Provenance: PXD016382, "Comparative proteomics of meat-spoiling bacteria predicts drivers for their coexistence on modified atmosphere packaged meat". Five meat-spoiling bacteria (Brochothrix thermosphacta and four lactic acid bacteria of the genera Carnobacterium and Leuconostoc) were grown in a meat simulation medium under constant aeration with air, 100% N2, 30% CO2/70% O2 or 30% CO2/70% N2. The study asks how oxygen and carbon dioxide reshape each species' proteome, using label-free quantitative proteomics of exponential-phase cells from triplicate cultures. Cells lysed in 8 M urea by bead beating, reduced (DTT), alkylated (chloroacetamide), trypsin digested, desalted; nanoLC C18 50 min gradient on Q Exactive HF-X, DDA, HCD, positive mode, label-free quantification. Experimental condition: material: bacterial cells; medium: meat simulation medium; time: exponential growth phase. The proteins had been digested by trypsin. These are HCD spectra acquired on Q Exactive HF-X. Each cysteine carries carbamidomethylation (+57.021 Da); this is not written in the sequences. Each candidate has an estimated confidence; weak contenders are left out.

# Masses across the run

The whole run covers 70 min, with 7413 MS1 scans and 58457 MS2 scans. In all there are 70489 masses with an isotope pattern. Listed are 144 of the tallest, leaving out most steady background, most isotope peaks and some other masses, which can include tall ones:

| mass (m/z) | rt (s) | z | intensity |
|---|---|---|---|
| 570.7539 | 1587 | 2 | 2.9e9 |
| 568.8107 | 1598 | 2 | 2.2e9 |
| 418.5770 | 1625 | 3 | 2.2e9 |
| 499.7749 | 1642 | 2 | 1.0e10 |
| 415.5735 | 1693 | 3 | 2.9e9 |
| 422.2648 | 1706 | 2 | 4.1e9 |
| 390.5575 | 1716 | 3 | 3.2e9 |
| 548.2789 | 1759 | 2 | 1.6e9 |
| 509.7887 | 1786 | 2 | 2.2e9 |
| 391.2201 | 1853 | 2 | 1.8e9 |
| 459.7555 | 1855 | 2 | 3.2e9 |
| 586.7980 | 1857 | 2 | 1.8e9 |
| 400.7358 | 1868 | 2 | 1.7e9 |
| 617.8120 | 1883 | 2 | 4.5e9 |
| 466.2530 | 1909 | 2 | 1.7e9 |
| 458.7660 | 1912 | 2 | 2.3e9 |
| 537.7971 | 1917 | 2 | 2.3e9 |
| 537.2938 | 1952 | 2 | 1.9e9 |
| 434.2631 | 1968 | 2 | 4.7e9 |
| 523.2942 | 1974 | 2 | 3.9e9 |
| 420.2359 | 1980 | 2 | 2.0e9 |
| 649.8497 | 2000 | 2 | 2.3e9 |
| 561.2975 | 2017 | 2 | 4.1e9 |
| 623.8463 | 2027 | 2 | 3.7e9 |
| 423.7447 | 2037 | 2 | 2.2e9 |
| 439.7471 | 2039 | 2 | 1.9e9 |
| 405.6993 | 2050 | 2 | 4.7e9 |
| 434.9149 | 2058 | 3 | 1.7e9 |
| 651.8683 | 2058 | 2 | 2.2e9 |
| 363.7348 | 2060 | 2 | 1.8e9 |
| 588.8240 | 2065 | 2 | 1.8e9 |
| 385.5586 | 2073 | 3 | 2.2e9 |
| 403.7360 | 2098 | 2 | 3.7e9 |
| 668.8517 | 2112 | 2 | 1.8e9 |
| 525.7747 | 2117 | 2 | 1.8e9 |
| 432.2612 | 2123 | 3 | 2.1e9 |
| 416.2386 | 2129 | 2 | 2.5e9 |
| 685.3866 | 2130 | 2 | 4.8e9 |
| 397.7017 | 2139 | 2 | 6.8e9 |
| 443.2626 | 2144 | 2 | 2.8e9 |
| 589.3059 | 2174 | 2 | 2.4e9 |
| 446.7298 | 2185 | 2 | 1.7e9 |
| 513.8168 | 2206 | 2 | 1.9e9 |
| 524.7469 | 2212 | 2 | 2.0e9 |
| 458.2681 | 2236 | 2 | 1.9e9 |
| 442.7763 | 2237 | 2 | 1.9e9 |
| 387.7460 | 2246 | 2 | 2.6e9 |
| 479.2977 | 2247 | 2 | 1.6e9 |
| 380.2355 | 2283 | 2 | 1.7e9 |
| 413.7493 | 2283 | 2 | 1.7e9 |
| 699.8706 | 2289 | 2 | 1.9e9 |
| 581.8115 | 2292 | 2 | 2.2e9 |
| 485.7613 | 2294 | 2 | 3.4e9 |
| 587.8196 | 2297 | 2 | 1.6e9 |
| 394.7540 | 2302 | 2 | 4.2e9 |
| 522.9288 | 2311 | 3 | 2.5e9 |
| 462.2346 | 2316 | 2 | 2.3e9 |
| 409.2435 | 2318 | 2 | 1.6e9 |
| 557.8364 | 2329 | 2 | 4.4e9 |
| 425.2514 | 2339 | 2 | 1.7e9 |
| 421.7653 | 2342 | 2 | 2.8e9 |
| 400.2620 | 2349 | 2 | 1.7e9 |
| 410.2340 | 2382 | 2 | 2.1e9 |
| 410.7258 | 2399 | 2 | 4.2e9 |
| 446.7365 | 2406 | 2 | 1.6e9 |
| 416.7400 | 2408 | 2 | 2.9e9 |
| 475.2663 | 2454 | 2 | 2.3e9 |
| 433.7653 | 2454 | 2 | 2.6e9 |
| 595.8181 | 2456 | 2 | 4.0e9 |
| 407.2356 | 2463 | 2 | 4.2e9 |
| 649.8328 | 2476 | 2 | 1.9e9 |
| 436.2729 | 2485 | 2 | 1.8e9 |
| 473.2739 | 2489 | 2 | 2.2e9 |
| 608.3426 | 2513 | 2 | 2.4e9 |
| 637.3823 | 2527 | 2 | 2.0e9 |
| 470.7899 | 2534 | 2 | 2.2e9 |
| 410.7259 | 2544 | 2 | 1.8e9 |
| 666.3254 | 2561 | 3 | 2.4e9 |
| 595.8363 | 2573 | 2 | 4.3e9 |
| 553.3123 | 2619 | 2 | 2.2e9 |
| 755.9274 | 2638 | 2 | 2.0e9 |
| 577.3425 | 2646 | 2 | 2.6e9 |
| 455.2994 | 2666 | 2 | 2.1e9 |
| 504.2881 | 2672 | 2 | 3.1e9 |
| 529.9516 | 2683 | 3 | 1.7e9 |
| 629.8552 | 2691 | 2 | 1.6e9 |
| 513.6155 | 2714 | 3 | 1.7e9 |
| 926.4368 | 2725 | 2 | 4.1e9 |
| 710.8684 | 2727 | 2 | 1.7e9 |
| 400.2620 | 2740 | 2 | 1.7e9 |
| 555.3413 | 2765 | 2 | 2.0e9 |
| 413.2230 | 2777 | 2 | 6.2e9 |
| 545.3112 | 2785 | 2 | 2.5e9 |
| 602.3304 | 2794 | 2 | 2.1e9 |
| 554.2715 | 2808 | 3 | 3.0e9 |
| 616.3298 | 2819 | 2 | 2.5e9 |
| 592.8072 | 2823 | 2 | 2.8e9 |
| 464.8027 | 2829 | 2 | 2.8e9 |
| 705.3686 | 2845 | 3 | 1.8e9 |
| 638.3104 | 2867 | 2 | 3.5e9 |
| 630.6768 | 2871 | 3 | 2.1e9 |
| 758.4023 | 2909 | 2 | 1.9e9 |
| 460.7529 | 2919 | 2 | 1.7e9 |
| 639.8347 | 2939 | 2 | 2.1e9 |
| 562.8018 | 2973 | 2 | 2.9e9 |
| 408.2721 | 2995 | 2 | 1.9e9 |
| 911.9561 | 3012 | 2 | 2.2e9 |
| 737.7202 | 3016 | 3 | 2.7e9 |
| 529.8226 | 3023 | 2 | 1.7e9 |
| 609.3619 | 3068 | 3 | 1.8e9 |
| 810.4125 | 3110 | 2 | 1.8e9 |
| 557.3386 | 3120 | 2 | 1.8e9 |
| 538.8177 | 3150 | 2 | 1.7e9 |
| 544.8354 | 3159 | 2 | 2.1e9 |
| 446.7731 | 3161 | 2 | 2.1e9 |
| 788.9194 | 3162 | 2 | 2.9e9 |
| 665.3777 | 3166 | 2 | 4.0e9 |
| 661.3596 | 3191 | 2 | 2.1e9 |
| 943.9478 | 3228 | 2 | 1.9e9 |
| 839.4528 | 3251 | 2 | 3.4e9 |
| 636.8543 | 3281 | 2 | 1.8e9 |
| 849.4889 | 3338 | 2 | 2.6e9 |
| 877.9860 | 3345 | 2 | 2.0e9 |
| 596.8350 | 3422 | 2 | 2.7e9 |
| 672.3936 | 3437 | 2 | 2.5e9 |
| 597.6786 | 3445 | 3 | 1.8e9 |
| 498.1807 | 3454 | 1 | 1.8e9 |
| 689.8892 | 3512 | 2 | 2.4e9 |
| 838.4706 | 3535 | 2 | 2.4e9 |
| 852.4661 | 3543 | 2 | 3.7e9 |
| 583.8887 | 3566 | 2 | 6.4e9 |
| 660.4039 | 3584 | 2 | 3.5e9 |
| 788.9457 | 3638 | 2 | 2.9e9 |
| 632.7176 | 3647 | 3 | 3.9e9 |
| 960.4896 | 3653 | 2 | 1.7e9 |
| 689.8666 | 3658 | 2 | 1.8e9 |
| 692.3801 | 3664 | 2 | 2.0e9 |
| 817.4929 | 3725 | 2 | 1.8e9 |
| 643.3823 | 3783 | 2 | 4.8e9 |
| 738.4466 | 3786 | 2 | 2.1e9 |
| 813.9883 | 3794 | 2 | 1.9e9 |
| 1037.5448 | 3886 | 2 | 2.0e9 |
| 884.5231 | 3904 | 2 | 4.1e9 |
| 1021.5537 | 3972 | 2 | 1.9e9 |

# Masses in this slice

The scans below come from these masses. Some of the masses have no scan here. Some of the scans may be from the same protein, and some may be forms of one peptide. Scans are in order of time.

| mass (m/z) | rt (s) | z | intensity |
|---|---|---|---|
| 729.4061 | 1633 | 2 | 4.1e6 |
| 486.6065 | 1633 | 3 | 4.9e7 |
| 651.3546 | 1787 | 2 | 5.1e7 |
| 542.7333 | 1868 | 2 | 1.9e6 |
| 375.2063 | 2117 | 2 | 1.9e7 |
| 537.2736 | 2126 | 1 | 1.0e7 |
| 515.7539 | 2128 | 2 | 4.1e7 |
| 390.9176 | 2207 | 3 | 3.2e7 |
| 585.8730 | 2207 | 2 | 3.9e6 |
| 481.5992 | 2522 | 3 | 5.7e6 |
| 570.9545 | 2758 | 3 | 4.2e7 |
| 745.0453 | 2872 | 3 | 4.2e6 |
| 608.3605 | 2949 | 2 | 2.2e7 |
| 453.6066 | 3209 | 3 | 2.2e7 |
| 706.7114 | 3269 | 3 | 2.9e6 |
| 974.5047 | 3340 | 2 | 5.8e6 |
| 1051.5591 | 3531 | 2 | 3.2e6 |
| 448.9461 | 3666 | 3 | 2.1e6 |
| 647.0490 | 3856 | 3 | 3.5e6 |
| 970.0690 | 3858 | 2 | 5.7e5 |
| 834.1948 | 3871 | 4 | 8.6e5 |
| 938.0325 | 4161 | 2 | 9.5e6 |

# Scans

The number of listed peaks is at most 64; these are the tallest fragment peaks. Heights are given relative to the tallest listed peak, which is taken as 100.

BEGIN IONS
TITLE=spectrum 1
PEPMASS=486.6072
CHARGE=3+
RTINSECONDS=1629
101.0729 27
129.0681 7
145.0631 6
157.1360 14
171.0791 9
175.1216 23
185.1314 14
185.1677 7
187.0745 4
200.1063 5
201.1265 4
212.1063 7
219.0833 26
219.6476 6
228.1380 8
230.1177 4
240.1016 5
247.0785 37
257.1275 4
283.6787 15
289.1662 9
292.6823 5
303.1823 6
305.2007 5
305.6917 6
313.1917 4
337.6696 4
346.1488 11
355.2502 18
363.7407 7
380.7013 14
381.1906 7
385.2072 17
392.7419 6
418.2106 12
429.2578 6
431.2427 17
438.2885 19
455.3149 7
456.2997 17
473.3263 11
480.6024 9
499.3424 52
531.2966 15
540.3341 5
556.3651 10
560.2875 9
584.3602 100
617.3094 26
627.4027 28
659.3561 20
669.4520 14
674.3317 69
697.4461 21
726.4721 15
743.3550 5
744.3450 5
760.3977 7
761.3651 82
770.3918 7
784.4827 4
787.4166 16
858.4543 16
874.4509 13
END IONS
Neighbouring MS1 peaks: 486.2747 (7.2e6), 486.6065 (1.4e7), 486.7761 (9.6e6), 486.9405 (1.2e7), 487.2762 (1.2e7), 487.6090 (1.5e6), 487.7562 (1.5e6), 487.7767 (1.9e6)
Hits:
#1 RVVTQLSGGEQQR	near certain, 99%
Source protein: ABC transporter ATP-binding protein (yclH, A0A1D2LP82)
Annotation: 175.1216 is y1, 303.1823 is y2, 431.2427 is y3, 560.2875 is y4, 617.3094 is y5, 674.3317 is y6, 337.6696 is y6²⁺, 761.3651 is y7, 381.1906 is y7²⁺, 874.4509 is y8, 355.2502 is b3, 456.2997 is b4, 584.3602 is b5, 292.6823 is b5²⁺, 697.4461 is b6, 784.4827 is b7, 392.7419 is b7²⁺, 743.3550 is y7-H2O, 744.3450 is y7-NH3, 438.2885 is b4-H2O, 219.6476 is b4-H2O²⁺, 283.6787 is b5-H2O²⁺, 556.3651 is a5, 669.4520 is a6, 480.6024 is p-H2O³⁺, 145.0631 is internal SG, 187.0745 is internal GE, 201.1265 is internal VT, 212.1063 is internal TQ-H2O, 230.1177 is internal TQ, 257.1275 is internal QQ, 101.0729 is Q immonium
Likely co-fragmented peptide: DMVQPVKR/2 at m/z 486.78, with 247.0785 is b2, 346.1488 is b3, 499.3424 is y4, 627.4027 is y5, 726.4721 is y6

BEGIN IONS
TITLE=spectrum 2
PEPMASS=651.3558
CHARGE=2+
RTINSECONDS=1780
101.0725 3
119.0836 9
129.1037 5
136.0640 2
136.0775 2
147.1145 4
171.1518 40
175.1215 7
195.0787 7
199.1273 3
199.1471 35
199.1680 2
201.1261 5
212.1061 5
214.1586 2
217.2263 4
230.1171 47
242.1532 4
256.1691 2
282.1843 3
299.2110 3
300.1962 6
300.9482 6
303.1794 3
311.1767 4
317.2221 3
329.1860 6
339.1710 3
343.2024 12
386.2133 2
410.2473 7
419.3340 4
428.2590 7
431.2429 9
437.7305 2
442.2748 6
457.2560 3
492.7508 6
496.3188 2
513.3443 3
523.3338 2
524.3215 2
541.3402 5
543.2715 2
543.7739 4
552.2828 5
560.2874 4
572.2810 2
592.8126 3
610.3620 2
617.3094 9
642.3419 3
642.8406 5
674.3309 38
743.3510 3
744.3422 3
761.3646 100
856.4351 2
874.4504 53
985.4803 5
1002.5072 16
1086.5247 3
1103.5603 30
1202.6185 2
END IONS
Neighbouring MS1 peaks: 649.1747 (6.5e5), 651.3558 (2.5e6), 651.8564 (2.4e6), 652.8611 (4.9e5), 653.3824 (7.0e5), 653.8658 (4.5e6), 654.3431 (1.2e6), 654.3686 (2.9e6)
Compared with scan 1, this peptide measures about 156.10 Da lighter. Recurring here: that scan's y1, y2, y3, y4, y5, y6, y7 and y8. Shifted by that mass: scan 1's b3 to 199.1471 (b2 here), b4 to 300.1962 (b3 here), b5 to 428.2590 (b4 here), b6 to 541.3402 (b5 here).
Hits:
#1 VVTQLSGGEQQR	near certain, 99%
Source protein: ABC transporter ATP-binding protein (yclH, A0A1D2LP82)
Annotation: 175.1215 is y1, 303.1794 is y2, 431.2429 is y3, 560.2874 is y4, 617.3094 is y5, 674.3309 is y6, 761.3646 is y7, 874.4504 is y8, 437.7305 is y8²⁺, 1002.5072 is y9, 1103.5603 is y10, 552.2828 is y10²⁺, 199.1471 is b2, 300.1962 is b3, 428.2590 is b4, 541.3402 is b5, 743.3510 is y7-H2O, 744.3422 is y7-NH3, 856.4351 is y8-H2O, 985.4803 is y9-NH3, 492.7508 is y9-H2O²⁺, 1086.5247 is y10-NH3, 543.7739 is y10-NH3²⁺, 592.8126 is y11-H2O²⁺, 282.1843 is b3-H2O, 410.2473 is b4-H2O, 523.3338 is b5-H2O, 610.3620 is b6-H2O, 171.1518 is a2, 513.3443 is a5, 642.3419 is p-H2O²⁺, 642.8406 is p-NH3²⁺, 201.1261 is internal VT, 212.1061 is internal TQ-H2O, 214.1586 is internal QL-CO, 230.1171 is internal TQ, 242.1532 is internal QL, 311.1767 is internal VTQ-H2O, 329.1860 is internal VTQ, 343.2024 is internal TQL, 442.2748 is internal VTQL, 101.0725 is Q immonium

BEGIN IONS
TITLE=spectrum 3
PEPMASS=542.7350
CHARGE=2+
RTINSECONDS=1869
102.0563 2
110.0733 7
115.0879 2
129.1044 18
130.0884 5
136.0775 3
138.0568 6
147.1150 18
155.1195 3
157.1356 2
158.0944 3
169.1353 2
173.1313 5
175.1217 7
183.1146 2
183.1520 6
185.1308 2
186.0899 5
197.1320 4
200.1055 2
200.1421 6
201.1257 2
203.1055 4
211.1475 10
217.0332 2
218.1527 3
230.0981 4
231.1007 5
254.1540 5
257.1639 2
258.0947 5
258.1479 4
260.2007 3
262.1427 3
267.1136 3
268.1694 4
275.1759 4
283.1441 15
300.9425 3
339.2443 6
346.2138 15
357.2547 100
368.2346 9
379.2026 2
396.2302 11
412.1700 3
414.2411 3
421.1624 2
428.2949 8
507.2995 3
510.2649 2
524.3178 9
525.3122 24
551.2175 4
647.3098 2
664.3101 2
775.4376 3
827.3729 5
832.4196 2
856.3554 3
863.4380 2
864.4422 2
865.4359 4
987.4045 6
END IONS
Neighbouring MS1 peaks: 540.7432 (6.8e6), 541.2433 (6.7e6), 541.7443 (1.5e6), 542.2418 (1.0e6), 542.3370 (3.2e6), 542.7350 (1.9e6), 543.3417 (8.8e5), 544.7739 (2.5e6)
Hits:
#1 PCYICEDK	very likely, 90%
Source protein: Recombination protein RecR (recR, A0A1D2KF78)
Annotation: 147.1150 is y1, 262.1427 is y2, 551.2175 is y4, 664.3101 is y5, 827.3729 is y6, 987.4045 is y7, 258.0947 is b2, 421.1624 is b3, 129.1044 is y1-H2O, 130.0884 is y1-NH3, 230.0981 is a2, 102.0563 is E immonium, 136.0775 is Y immonium

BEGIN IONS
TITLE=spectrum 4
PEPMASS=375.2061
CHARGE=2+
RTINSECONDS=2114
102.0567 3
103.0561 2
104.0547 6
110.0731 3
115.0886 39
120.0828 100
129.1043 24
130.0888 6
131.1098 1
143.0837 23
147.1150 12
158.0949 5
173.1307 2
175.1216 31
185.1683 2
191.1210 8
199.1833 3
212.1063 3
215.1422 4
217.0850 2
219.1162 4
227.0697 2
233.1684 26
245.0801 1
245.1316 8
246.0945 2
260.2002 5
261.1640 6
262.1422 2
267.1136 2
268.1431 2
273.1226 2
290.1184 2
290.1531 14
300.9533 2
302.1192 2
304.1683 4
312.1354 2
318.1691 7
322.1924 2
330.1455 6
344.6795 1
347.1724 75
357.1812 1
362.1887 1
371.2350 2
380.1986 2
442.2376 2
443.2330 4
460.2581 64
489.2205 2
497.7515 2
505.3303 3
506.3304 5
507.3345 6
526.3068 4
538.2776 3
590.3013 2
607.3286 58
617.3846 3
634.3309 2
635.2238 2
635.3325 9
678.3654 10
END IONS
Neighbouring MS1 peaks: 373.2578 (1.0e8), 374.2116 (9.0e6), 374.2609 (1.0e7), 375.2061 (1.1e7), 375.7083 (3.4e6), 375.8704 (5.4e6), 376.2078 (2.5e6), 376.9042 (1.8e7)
Hits:
#1 AAFLGDR	near certain, 99%
Source protein: phosphoenolpyruvate--glycerone phosphotransferase (dhaL, A0A1D2KTQ8)
Annotation: 175.1216 is y1, 347.1724 is y3, 607.3286 is y5, 304.1683 is y5²⁺, 678.3654 is y6, 143.0837 is b2, 290.1531 is b3, 460.2581 is b5, 158.0949 is y1-NH3, 273.1226 is y2-NH3, 330.1455 is y3-NH3, 443.2330 is y4-NH3, 590.3013 is y5-NH3, 115.0886 is a2, 191.1210 is internal AF-CO, 219.1162 is internal AF, 233.1684 is internal FL-CO, 261.1640 is internal FL, 120.0828 is F immonium

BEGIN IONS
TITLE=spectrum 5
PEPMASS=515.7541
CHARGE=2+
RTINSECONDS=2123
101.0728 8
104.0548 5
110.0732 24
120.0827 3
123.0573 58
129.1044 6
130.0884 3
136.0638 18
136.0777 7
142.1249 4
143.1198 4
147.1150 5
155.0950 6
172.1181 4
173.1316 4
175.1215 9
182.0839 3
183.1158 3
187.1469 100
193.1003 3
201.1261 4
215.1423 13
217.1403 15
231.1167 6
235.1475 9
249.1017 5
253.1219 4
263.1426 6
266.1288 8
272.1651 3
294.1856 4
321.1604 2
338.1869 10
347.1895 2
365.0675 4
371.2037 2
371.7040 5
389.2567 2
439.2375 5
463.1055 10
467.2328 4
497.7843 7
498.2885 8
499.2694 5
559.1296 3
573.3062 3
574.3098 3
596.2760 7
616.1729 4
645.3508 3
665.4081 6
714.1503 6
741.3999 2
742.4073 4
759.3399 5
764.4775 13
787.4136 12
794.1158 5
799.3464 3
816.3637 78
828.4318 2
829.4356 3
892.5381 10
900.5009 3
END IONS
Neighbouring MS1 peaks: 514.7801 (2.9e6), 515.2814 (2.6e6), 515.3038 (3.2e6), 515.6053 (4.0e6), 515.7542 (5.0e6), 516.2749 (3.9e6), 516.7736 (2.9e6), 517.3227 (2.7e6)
Hits:
#1 TIGYEEYR	near certain, 99%
Source protein: ABC transporter ATP-binding protein (yclH, A0A1D2LP82)
Annotation: 175.1215 is y1, 338.1869 is y2, 467.2328 is y3, 596.2760 is y4, 759.3399 is y5, 816.3637 is y6, 215.1423 is b2, 272.1651 is b3, 321.1604 is y2-NH3, 187.1469 is a2, 136.0777 is Y immonium
Likely co-fragmented peptide: HQVYILTR/2 at m/z 515.30, with 266.1288 is b2, 389.2567 is y3, 665.4081 is y5, 764.4775 is y6, 892.5381 is y7

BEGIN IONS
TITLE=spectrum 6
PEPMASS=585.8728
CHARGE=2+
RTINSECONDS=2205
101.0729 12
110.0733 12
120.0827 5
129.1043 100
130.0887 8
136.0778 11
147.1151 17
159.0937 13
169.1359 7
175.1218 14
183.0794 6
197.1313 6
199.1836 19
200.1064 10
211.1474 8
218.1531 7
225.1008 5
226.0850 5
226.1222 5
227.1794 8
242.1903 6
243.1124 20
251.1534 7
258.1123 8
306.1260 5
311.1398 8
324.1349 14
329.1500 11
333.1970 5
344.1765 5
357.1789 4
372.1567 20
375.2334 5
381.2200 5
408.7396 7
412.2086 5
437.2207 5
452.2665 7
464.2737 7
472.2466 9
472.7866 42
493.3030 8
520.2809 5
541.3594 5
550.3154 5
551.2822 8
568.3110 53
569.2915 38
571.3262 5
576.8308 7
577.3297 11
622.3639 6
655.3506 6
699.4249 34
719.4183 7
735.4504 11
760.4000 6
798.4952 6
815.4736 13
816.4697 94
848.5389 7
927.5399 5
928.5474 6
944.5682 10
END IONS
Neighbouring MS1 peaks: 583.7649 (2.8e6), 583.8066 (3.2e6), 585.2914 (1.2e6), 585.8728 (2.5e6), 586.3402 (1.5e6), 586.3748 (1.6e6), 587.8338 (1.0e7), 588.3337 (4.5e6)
Hits:
#1 LIKPSGISVTR	near certain, 99%
Source protein: Recombination protein RecR (recR, A0A1D2KF78)
Annotation: 175.1218 is y1, 719.4183 is y7, 816.4697 is y8, 408.7396 is y8²⁺, 944.5682 is y9, 472.7866 is y9²⁺, 227.1794 is b2, 927.5399 is y9-NH3, 464.2737 is y9-NH3²⁺, 199.1836 is a2, 928.5474 is y9-NH3+i

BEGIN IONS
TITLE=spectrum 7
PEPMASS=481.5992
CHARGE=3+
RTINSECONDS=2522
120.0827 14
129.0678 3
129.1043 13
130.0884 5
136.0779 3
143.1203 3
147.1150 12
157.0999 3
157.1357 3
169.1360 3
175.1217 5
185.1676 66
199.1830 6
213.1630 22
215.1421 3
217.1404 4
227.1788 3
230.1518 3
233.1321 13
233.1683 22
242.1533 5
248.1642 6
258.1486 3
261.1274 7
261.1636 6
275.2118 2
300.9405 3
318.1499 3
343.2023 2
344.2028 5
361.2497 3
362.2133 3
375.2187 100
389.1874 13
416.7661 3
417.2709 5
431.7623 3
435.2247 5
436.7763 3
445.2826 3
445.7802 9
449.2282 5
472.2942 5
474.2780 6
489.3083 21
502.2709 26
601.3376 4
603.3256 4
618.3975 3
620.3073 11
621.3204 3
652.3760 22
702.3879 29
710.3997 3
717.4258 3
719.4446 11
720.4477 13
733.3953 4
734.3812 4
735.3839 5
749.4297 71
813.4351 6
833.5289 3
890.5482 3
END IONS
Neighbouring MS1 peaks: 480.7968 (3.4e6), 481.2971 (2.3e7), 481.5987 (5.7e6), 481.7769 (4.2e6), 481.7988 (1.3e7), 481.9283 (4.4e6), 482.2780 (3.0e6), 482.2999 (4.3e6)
Hits:
#1 GKFYTILGQSGSGK	very likely, 90%
Source protein: ABC transporter ATP-binding protein (yclH, A0A1D2LP82)
Annotation: 147.1150 is y1, 435.2247 is y5, 620.3073 is y7, 733.3953 is y8, 710.3997 is b6, 129.1043 is y1-H2O, 130.0884 is y1-NH3, 120.0827 is F immonium, 136.0779 is Y immonium

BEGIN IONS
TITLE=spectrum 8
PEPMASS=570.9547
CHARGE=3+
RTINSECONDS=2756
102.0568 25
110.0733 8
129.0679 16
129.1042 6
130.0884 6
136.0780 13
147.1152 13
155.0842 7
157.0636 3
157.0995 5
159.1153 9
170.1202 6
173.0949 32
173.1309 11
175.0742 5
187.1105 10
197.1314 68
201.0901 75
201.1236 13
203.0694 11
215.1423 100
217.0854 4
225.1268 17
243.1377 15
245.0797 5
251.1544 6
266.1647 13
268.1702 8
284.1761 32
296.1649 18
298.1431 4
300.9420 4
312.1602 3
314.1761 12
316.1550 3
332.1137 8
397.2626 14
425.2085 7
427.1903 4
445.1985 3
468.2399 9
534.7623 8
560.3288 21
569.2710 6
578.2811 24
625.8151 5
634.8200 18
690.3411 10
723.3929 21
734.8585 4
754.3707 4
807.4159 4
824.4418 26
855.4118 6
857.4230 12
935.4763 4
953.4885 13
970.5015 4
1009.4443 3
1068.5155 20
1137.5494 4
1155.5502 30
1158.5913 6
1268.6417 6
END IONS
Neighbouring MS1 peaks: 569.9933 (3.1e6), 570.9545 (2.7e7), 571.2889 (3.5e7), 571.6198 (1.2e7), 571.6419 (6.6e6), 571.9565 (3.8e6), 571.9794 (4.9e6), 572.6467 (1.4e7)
Hits:
#1 EIAELSDETYYLHK	near certain, 99%
Source protein: ABC transporter ATP-binding protein (yclH, A0A1D2LP82)
Annotation: 147.1152 is y1, 284.1761 is y2, 397.2626 is y3, 560.3288 is y4, 723.3929 is y5, 824.4418 is y6, 953.4885 is y7, 1068.5155 is y8, 534.7623 is y8²⁺, 1155.5502 is y9, 578.2811 is y9²⁺, 1268.6417 is y10, 634.8200 is y10²⁺, 734.8585 is y12²⁺, 243.1377 is b2, 314.1761 is b3, 129.1042 is y1-H2O, 130.0884 is y1-NH3, 266.1647 is y2-H2O, 807.4159 is y6-NH3, 935.4763 is y7-H2O, 468.2399 is y7-H2O²⁺, 1137.5494 is y9-H2O, 569.2710 is y9-H2O²⁺, 625.8151 is y10-H2O²⁺, 690.3411 is y11-H2O²⁺, 225.1268 is b2-H2O, 296.1649 is b3-H2O, 425.2085 is b4-H2O, 102.0568 is a1, 215.1423 is a2, 173.0949 is internal AE-CO, 175.0742 is internal SD-CO, 201.0901 is internal AE, 203.0694 is internal SD, 217.0854 is internal DE-CO, 245.0797 is internal DE, 251.1544 is internal LH, 298.1431 is internal LSD-H2O, 316.1550 is internal LSD, 332.1137 is internal SDE, 445.1985 is internal ELSD, 110.0733 is H immonium, 136.0780 is Y immonium

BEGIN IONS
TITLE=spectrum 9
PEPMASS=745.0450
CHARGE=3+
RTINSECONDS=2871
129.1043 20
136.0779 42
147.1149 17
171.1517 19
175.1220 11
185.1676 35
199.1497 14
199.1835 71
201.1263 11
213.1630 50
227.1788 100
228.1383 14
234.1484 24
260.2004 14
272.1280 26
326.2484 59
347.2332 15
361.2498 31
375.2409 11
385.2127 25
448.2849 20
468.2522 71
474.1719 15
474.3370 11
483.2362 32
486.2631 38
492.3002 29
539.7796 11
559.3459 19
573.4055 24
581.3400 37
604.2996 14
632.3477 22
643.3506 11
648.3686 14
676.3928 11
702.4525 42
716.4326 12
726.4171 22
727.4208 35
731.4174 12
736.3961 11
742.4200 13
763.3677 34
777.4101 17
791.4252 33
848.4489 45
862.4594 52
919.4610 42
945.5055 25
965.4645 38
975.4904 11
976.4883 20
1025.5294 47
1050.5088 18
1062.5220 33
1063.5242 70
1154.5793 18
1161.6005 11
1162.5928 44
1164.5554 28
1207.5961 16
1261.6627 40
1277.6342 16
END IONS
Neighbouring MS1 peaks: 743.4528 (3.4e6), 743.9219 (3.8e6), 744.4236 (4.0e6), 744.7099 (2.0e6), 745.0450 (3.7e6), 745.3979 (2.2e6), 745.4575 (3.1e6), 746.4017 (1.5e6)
Hits:
#1 IAHGLPM(ox)GGDLEYADEVTLSK isolated at M+1	very likely, 95%
Source protein: Recombination protein RecR (recR, A0A1D2KF78)
Annotation: 147.1149 is y1, 234.1484 is y2, 347.2332 is y3, 448.2849 is y4, 676.3928 is y6, 791.4252 is y7, 862.4594 is y8, 1025.5294 is y9, 1154.5793 is y10, 492.3002 is b5, 736.3961 is b7, 965.4645 is b10, 483.2362 is b10²⁺, 539.7796 is b11²⁺, 1207.5961 is b12, 604.2996 is b12²⁺, 129.1043 is y1-H2O, 474.1719 is internal PM(ox)GGD, 136.0779 is Y immonium

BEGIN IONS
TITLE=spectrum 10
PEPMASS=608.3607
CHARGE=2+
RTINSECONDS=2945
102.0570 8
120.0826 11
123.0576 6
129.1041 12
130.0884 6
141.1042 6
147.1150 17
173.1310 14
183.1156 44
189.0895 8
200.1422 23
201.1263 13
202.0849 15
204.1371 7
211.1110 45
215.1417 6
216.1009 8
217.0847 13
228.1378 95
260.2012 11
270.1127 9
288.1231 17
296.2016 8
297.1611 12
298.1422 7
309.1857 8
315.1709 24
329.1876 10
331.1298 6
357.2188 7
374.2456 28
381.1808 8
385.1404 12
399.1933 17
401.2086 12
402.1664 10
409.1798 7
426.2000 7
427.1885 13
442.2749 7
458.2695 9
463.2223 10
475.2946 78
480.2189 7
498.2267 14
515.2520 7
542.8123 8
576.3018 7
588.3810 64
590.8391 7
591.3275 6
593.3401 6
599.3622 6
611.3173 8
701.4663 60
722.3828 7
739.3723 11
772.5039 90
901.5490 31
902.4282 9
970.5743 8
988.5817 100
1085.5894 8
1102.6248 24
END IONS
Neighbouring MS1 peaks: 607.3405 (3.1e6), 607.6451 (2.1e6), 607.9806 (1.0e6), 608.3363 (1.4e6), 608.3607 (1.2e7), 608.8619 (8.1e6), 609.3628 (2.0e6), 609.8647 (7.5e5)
Hits:
#1 LNSEALITNLK	near certain, 99%
Source protein: phosphoenolpyruvate--glycerone phosphotransferase (dhaL, A0A1D2KTQ8)
Annotation: 147.1150 is y1, 260.2012 is y2, 374.2456 is y3, 475.2946 is y4, 588.3810 is y5, 701.4663 is y6, 772.5039 is y7, 901.5490 is y8, 988.5817 is y9, 1102.6248 is y10, 228.1378 is b2, 315.1709 is b3, 515.2520 is b5, 129.1041 is y1-H2O, 130.0884 is y1-NH3, 357.2188 is y3-NH3, 458.2695 is y4-NH3, 442.2749 is y8-H2O²⁺, 970.5743 is y9-H2O, 542.8123 is y10-H2O²⁺, 211.1110 is b2-NH3, 297.1611 is b3-H2O, 298.1422 is b3-NH3, 426.2000 is b4-H2O, 427.1885 is b4-NH3, 498.2267 is b5-NH3, 611.3173 is b6-NH3, 200.1422 is a2, 189.0895 is internal SE-CO, 202.0849 is internal NS, 215.1417 is internal IT, 216.1009 is internal TN, 217.0847 is internal SE, 270.1127 is internal SEA-H2O, 288.1231 is internal SEA, 329.1876 is internal ITN, 331.1298 is internal NSE, 401.2086 is internal SEAL, 402.1664 is internal NSEA, 102.0570 is E immonium

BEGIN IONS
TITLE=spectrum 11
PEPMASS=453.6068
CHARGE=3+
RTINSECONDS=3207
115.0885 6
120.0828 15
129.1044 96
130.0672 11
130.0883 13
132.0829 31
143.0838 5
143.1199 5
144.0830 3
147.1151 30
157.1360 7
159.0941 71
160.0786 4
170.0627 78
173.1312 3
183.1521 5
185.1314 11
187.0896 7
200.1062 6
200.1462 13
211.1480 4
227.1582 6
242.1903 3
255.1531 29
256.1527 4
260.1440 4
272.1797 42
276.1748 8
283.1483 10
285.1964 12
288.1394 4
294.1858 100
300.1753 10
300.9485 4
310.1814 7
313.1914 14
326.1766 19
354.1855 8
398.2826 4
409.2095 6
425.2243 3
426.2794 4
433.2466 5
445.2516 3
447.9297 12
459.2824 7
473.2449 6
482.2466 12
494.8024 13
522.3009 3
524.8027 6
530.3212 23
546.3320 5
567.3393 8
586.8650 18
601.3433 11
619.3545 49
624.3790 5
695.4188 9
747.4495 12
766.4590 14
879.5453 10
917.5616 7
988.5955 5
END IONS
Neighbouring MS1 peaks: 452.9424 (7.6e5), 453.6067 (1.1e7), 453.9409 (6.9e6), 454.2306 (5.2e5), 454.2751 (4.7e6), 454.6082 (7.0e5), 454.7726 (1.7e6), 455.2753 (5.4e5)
Hits:
#1 WLAAGIKPLDFK	near certain, 99%
Source protein: phosphomevalonate kinase (PmvaK, A0A1D2KFS0)
Annotation: 147.1151 is y1, 294.1858 is y2, 522.3009 is y4, 619.3545 is y5, 310.1814 is y5²⁺, 747.4495 is y6, 917.5616 is y8, 459.2824 is y8²⁺, 988.5955 is y9, 494.8024 is y9²⁺, 530.3212 is y10²⁺, 586.8650 is y11²⁺, 300.1753 is b2, 129.1044 is y1-H2O, 130.0883 is y1-NH3, 276.1748 is y2-H2O, 601.3433 is y5-H2O, 524.8027 is b10-NH3²⁺, 272.1797 is a2, 447.9297 is p-NH3³⁺, 115.0885 is internal AA-CO, 143.0838 is internal AA, 157.1360 is internal LA-CO, 183.1521 is internal PL-CO, 185.1314 is internal LA, 200.1062 is internal AAG, 211.1480 is internal PL, 242.1903 is internal IK, 313.1914 is internal LAAG, 326.1766 is internal PLD, 473.2449 is internal PLDF, 120.0828 is F immonium, 159.0941 is W immonium

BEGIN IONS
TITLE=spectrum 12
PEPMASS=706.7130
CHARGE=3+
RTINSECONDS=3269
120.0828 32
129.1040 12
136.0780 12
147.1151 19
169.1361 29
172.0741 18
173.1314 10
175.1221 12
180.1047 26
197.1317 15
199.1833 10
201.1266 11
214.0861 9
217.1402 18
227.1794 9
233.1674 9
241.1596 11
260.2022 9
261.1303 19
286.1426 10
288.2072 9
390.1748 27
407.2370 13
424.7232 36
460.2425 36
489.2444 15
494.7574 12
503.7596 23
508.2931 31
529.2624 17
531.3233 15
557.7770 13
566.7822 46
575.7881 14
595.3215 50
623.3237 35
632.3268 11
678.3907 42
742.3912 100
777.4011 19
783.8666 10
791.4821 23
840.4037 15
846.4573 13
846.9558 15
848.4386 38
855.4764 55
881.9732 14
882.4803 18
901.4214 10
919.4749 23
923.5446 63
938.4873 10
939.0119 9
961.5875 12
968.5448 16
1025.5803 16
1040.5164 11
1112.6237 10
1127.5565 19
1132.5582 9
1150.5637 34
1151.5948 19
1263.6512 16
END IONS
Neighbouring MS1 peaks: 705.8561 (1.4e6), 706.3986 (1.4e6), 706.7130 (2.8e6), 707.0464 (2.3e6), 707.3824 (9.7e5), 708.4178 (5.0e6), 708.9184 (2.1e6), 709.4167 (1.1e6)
Hits:
#1 SIGHIDPGAASSGLLFSTM(ox)LK	near certain, 99%
Source protein: phosphoenolpyruvate--glycerone phosphotransferase (dhaL, A0A1D2KTQ8)
Annotation: 147.1151 is y1, 260.2022 is y2, 407.2370 is y3, 595.3215 is y5, 742.3912 is y6, 855.4764 is y7, 1025.5803 is y9, 1112.6237 is y10, 201.1266 is b2, 508.2931 is b5, 623.3237 is b6, 777.4011 is b8, 848.4386 is b9, 424.7232 is b9²⁺, 919.4749 is b10, 460.2425 is b10²⁺, 503.7596 is b11²⁺, 1150.5637 is b13, 575.7881 is b13²⁺, 1263.6512 is b14, 632.3268 is b14²⁺, 129.1040 is y1-H2O, 531.3233 is y5-CH4SO, 678.3907 is y6-CH4SO, 791.4821 is y7-CH4SO, 961.5875 is y9-CH4SO, 494.7574 is b11-H2O²⁺, 1132.5582 is b13-H2O, 566.7822 is b13-H2O²⁺, 173.1314 is a2, 199.1833 is internal LL-CO, 227.1794 is internal LL, 261.1303 is internal M(ox)L, 120.0828 is F immonium

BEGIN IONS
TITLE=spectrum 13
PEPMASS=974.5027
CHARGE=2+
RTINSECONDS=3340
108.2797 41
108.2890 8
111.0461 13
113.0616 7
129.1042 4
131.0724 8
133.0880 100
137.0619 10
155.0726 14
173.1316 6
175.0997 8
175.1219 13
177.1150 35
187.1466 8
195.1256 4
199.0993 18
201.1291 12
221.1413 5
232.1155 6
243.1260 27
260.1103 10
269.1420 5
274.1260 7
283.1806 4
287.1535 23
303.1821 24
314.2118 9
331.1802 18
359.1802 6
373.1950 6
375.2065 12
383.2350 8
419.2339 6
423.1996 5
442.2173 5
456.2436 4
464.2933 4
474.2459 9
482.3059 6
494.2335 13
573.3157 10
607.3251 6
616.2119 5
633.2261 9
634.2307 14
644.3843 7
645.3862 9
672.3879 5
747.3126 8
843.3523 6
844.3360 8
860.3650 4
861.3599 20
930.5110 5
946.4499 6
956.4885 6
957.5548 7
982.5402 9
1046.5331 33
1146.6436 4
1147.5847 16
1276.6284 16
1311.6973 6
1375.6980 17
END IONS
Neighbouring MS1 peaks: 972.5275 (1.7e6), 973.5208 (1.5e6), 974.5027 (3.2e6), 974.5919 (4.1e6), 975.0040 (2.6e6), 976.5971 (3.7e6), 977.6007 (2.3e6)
Hits:
#1 SLICVVETPQDVIAM(ox)EK	very likely, 90%
Source protein: Recombination protein RecR (recR, A0A1D2KF78)
Annotation: 423.1996 is y3, 494.2335 is y4, 607.3251 is y5, 1046.5331 is y9, 1147.5847 is y10, 1276.6284 is y11, 1375.6980 is y12, 201.1291 is b2, 314.2118 is b3, 474.2459 is b4, 573.3157 is b5, 672.3879 is b6, 129.1042 is y1-H2O, 982.5402 is y9-CH4SO, 1311.6973 is y12-CH4SO, 173.1316 is a2

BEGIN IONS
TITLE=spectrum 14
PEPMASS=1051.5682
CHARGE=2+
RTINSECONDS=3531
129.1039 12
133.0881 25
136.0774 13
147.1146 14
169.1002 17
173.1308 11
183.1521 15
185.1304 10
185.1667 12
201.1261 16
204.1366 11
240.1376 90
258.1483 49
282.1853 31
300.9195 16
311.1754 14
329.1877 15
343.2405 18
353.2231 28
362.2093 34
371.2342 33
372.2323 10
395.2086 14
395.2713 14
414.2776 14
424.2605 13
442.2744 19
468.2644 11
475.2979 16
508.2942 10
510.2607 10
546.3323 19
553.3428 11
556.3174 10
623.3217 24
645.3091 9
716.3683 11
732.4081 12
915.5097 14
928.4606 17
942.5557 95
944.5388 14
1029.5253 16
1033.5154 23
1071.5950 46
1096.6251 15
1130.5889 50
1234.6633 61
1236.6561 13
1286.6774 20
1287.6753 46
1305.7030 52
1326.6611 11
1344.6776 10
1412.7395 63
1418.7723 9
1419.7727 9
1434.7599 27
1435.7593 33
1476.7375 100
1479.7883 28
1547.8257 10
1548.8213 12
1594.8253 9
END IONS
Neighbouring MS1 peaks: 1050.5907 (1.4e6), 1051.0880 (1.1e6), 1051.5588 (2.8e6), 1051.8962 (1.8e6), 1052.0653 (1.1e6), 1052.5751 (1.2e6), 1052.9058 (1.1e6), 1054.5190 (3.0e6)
Compared with scan 12, this peptide measures about 16.00 Da lighter. Recurring here: that scan's b2, b5, b6 and y1. Shifted by that mass: scan 12's y10 to 1096.6251.
Hits:
#1 SIGHIDPGAASSGLLFSTMLK	very likely, 90%
Source protein: phosphoenolpyruvate--glycerone phosphotransferase (dhaL, A0A1D2KTQ8)
Annotation: 147.1146 is y1, 1096.6251 is y10, 1594.8253 is y16, 201.1261 is b2, 258.1483 is b3, 395.2086 is b4, 508.2942 is b5, 623.3217 is b6, 129.1039 is y1-H2O, 240.1376 is b3-H2O, 173.1308 is a2

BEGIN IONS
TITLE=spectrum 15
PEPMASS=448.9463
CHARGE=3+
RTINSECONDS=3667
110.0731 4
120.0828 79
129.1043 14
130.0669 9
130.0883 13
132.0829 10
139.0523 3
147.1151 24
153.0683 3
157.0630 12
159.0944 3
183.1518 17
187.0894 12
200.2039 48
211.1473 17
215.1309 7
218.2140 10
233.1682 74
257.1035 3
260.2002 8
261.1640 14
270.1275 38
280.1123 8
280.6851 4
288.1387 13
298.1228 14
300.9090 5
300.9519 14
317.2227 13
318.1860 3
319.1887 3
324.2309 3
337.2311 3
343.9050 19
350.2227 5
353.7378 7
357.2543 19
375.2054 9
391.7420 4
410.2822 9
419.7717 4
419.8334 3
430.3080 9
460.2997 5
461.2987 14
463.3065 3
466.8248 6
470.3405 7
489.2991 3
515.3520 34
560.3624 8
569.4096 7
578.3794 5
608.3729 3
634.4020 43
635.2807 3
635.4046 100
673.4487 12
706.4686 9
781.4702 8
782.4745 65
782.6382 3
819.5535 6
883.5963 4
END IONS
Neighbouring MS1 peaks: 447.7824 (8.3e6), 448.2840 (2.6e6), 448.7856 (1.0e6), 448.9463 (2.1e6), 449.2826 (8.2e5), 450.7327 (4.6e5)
Hits:
#1 EWPLLHVLPLK	near certain, 99%
Source protein: phosphomevalonate kinase (PmvaK, A0A1D2KFS0)
Annotation: 147.1151 is y1, 260.2002 is y2, 357.2543 is y3, 470.3405 is y4, 569.4096 is y5, 706.4686 is y6, 353.7378 is y6²⁺, 819.5535 is y7, 410.2822 is y7²⁺, 466.8248 is y8²⁺, 515.3520 is y9²⁺, 343.9050 is y9³⁺, 129.1043 is y1-H2O, 130.0883 is y1-NH3, 298.1228 is b2-H2O, 288.1387 is a2, 110.0731 is H immonium, 159.0944 is W immonium
Likely co-fragmented peptide: LFGFLGLK/2 at m/z 447.78, with 261.1640 is b2, 317.2227 is y3, 318.1860 is b3, 430.3080 is y4, 634.4020 is y6, 781.4702 is y7

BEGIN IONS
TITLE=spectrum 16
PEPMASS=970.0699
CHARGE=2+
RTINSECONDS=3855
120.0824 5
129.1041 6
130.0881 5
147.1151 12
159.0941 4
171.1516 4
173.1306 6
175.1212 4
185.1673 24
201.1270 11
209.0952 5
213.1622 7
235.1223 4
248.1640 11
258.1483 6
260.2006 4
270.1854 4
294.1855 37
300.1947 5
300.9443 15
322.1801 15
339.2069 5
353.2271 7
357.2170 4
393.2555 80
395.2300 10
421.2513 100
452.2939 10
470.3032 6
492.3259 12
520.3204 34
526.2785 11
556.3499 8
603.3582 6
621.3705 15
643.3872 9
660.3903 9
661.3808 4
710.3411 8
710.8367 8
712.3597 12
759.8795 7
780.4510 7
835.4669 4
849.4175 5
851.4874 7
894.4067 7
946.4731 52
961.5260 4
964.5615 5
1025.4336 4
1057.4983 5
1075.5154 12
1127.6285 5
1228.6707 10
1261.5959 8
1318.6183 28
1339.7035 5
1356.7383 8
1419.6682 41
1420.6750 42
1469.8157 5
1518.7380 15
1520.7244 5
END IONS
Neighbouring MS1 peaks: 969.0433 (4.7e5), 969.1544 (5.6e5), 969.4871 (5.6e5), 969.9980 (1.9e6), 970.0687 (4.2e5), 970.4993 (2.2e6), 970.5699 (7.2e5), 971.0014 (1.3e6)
Hits:
#1 GLVSLIQTYLAHSPQALK	near certain, 99%
Source protein: phosphomevalonate kinase (PmvaK, A0A1D2KFS0)
Annotation: 147.1151 is y1, 260.2006 is y2, 556.3499 is y5, 643.3872 is y6, 780.4510 is y7, 851.4874 is y8, 964.5615 is y9, 1127.6285 is y10, 1228.6707 is y11, 1356.7383 is y12, 1469.8157 is y13, 835.4669 is y15²⁺, 270.1854 is b3, 357.2170 is b4, 470.3032 is b5, 129.1041 is y1-H2O, 130.0881 is y1-NH3, 1339.7035 is y12-NH3, 339.2069 is b4-H2O, 452.2939 is b5-H2O, 961.5260 is p-NH3²⁺

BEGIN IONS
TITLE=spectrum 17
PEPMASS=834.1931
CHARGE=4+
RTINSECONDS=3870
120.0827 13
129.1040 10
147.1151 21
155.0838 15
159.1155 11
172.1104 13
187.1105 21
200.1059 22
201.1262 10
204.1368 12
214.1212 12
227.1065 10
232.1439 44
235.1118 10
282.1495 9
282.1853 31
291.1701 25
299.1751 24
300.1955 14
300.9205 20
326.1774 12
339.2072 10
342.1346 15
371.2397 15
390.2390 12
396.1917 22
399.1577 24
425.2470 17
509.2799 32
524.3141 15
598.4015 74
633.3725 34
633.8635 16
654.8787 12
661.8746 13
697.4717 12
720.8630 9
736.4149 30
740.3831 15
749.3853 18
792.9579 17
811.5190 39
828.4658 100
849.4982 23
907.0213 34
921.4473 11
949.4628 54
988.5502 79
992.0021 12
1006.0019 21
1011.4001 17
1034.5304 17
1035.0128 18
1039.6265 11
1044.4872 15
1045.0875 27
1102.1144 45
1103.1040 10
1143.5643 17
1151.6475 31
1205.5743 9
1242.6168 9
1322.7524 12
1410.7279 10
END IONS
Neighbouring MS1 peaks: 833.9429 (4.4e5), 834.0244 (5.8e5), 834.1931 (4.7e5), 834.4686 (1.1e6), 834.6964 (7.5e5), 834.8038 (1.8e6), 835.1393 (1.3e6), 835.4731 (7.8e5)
Hits:
#1 DFGGLYHVLHGTISPMDGIGPEDINVPQLLK isolated at M+1	very likely, 90%
Source protein: Recombination protein RecR (recR, A0A1D2KF78)
Annotation: 147.1151 is y1, 598.4015 is y5, 697.4717 is y6, 811.5190 is y7, 1039.6265 is y9, 633.3725 is y11²⁺, 1322.7524 is y12, 661.8746 is y12²⁺, 1410.7279 is b13, 749.3853 is b14²⁺, 949.4628 is b18²⁺, 1006.0019 is b19²⁺, 1034.5304 is b20²⁺, 129.1040 is y1-H2O, 1151.6475 is y10-NH3, 740.3831 is b14-H2O²⁺, 235.1118 is a2, 339.2072 is internal PQL, 342.1346 is internal PED, 399.1577 is internal GPED, 120.0827 is F immonium

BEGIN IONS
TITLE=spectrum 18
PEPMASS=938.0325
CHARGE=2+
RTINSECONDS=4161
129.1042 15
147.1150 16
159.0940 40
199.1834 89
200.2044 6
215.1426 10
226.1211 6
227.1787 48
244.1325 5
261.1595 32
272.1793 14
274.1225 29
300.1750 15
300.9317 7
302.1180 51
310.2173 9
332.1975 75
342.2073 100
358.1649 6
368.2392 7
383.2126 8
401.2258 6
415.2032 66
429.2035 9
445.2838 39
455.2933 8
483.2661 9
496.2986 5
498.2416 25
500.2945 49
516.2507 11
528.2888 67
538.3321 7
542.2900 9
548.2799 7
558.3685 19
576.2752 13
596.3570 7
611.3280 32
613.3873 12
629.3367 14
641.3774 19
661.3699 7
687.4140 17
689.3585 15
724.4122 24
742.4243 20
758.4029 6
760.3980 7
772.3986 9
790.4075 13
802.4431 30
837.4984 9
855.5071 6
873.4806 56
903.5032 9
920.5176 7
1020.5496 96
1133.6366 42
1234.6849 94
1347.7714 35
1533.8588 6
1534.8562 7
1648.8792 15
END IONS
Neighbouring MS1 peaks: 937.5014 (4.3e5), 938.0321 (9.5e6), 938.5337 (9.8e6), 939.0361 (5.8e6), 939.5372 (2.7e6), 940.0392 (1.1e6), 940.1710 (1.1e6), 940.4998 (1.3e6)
Hits:
#1 LIDWLTLFADELIANK	near certain, 99%
Source protein: phosphoenolpyruvate--glycerone phosphotransferase (dhaL, A0A1D2KTQ8)
Annotation: 147.1150 is y1, 261.1595 is y2, 332.1975 is y3, 445.2838 is y4, 558.3685 is y5, 687.4140 is y6, 802.4431 is y7, 873.4806 is y8, 1020.5496 is y9, 1133.6366 is y10, 1234.6849 is y11, 1347.7714 is y12, 1533.8588 is y13, 1648.8792 is y14, 227.1787 is b2, 342.2073 is b3, 528.2888 is b4, 641.3774 is b5, 742.4243 is b6, 855.5071 is b7, 129.1042 is y1-H2O, 244.1325 is y2-NH3, 724.4122 is b6-H2O, 837.4984 is b7-H2O, 199.1834 is a2, 500.2945 is a4, 215.1426 is internal LT, 272.1793 is internal WL-CO, 274.1225 is internal DW-CO, 300.1750 is internal WL, 302.1180 is internal DW, 358.1649 is internal DEL, 383.2126 is internal WLT-H2O, 401.2258 is internal WLT, 415.2032 is internal IDW, 429.2035 is internal ADEL, 516.2507 is internal DWLT, 159.0940 is W immonium, 1534.8562 is y13+i

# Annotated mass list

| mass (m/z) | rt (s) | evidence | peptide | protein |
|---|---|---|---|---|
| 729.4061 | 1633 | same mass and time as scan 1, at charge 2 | RVVTQLSGGEQQR | yclH |
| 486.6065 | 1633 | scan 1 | RVVTQLSGGEQQR | yclH |
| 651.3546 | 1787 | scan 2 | VVTQLSGGEQQR | yclH |
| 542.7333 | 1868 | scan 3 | PCYICEDK | recR |
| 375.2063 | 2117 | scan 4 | AAFLGDR | dhaL |
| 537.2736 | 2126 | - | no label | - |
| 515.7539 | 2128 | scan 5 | TIGYEEYR | yclH |
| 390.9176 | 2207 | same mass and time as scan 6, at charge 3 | LIKPSGISVTR | recR |
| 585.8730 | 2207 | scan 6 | LIKPSGISVTR | recR |
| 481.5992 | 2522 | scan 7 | GKFYTILGQSGSGK | yclH |
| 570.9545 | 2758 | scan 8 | EIAELSDETYYLHK | yclH |
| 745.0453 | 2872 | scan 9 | IAHGLPM(ox)GGDLEYADEVTLSK isolated at M+1 | recR |
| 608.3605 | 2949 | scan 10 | LNSEALITNLK | dhaL |
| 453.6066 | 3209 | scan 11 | WLAAGIKPLDFK | PmvaK |
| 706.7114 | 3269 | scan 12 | SIGHIDPGAASSGLLFSTM(ox)LK | dhaL |
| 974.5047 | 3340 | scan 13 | SLICVVETPQDVIAM(ox)EK | recR |
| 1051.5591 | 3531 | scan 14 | SIGHIDPGAASSGLLFSTMLK | dhaL |
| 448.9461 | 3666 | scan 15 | EWPLLHVLPLK | PmvaK |
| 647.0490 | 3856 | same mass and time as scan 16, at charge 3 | GLVSLIQTYLAHSPQALK | PmvaK |
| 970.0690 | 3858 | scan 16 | GLVSLIQTYLAHSPQALK | PmvaK |
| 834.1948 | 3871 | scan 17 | DFGGLYHVLHGTISPMDGIGPEDINVPQLLK isolated at M+1 | recR |
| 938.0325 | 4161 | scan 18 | LIDWLTLFADELIANK | dhaL |

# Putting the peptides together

- Scans 1, 2, 5, 7 and 8: 5 peptides of ABC transporter ATP-binding protein (yclH, A0A1D2LP82). These scans cover residues 33-46, 73-80, 138-150 and 204-217 of its 224 residues.
- Scans 3, 6, 9, 13 and 17: 5 peptides of Recombination protein RecR (recR, A0A1D2KF78). These scans cover residues 68-75, 80-96, 99-129 and 159-190 of its 198 residues.
- Scans 4, 10, 12, 14 and 18: 4 peptides of phosphoenolpyruvate--glycerone phosphotransferase (dhaL, A0A1D2KTQ8). These scans cover residues 7-22, 98-108 and 165-192 of its 198 residues.
- Scans 11, 15 and 16: 3 peptides of phosphomevalonate kinase (PmvaK, A0A1D2KFS0). These scans cover residues 196-206, 225-242 and 336-347 of its 358 residues.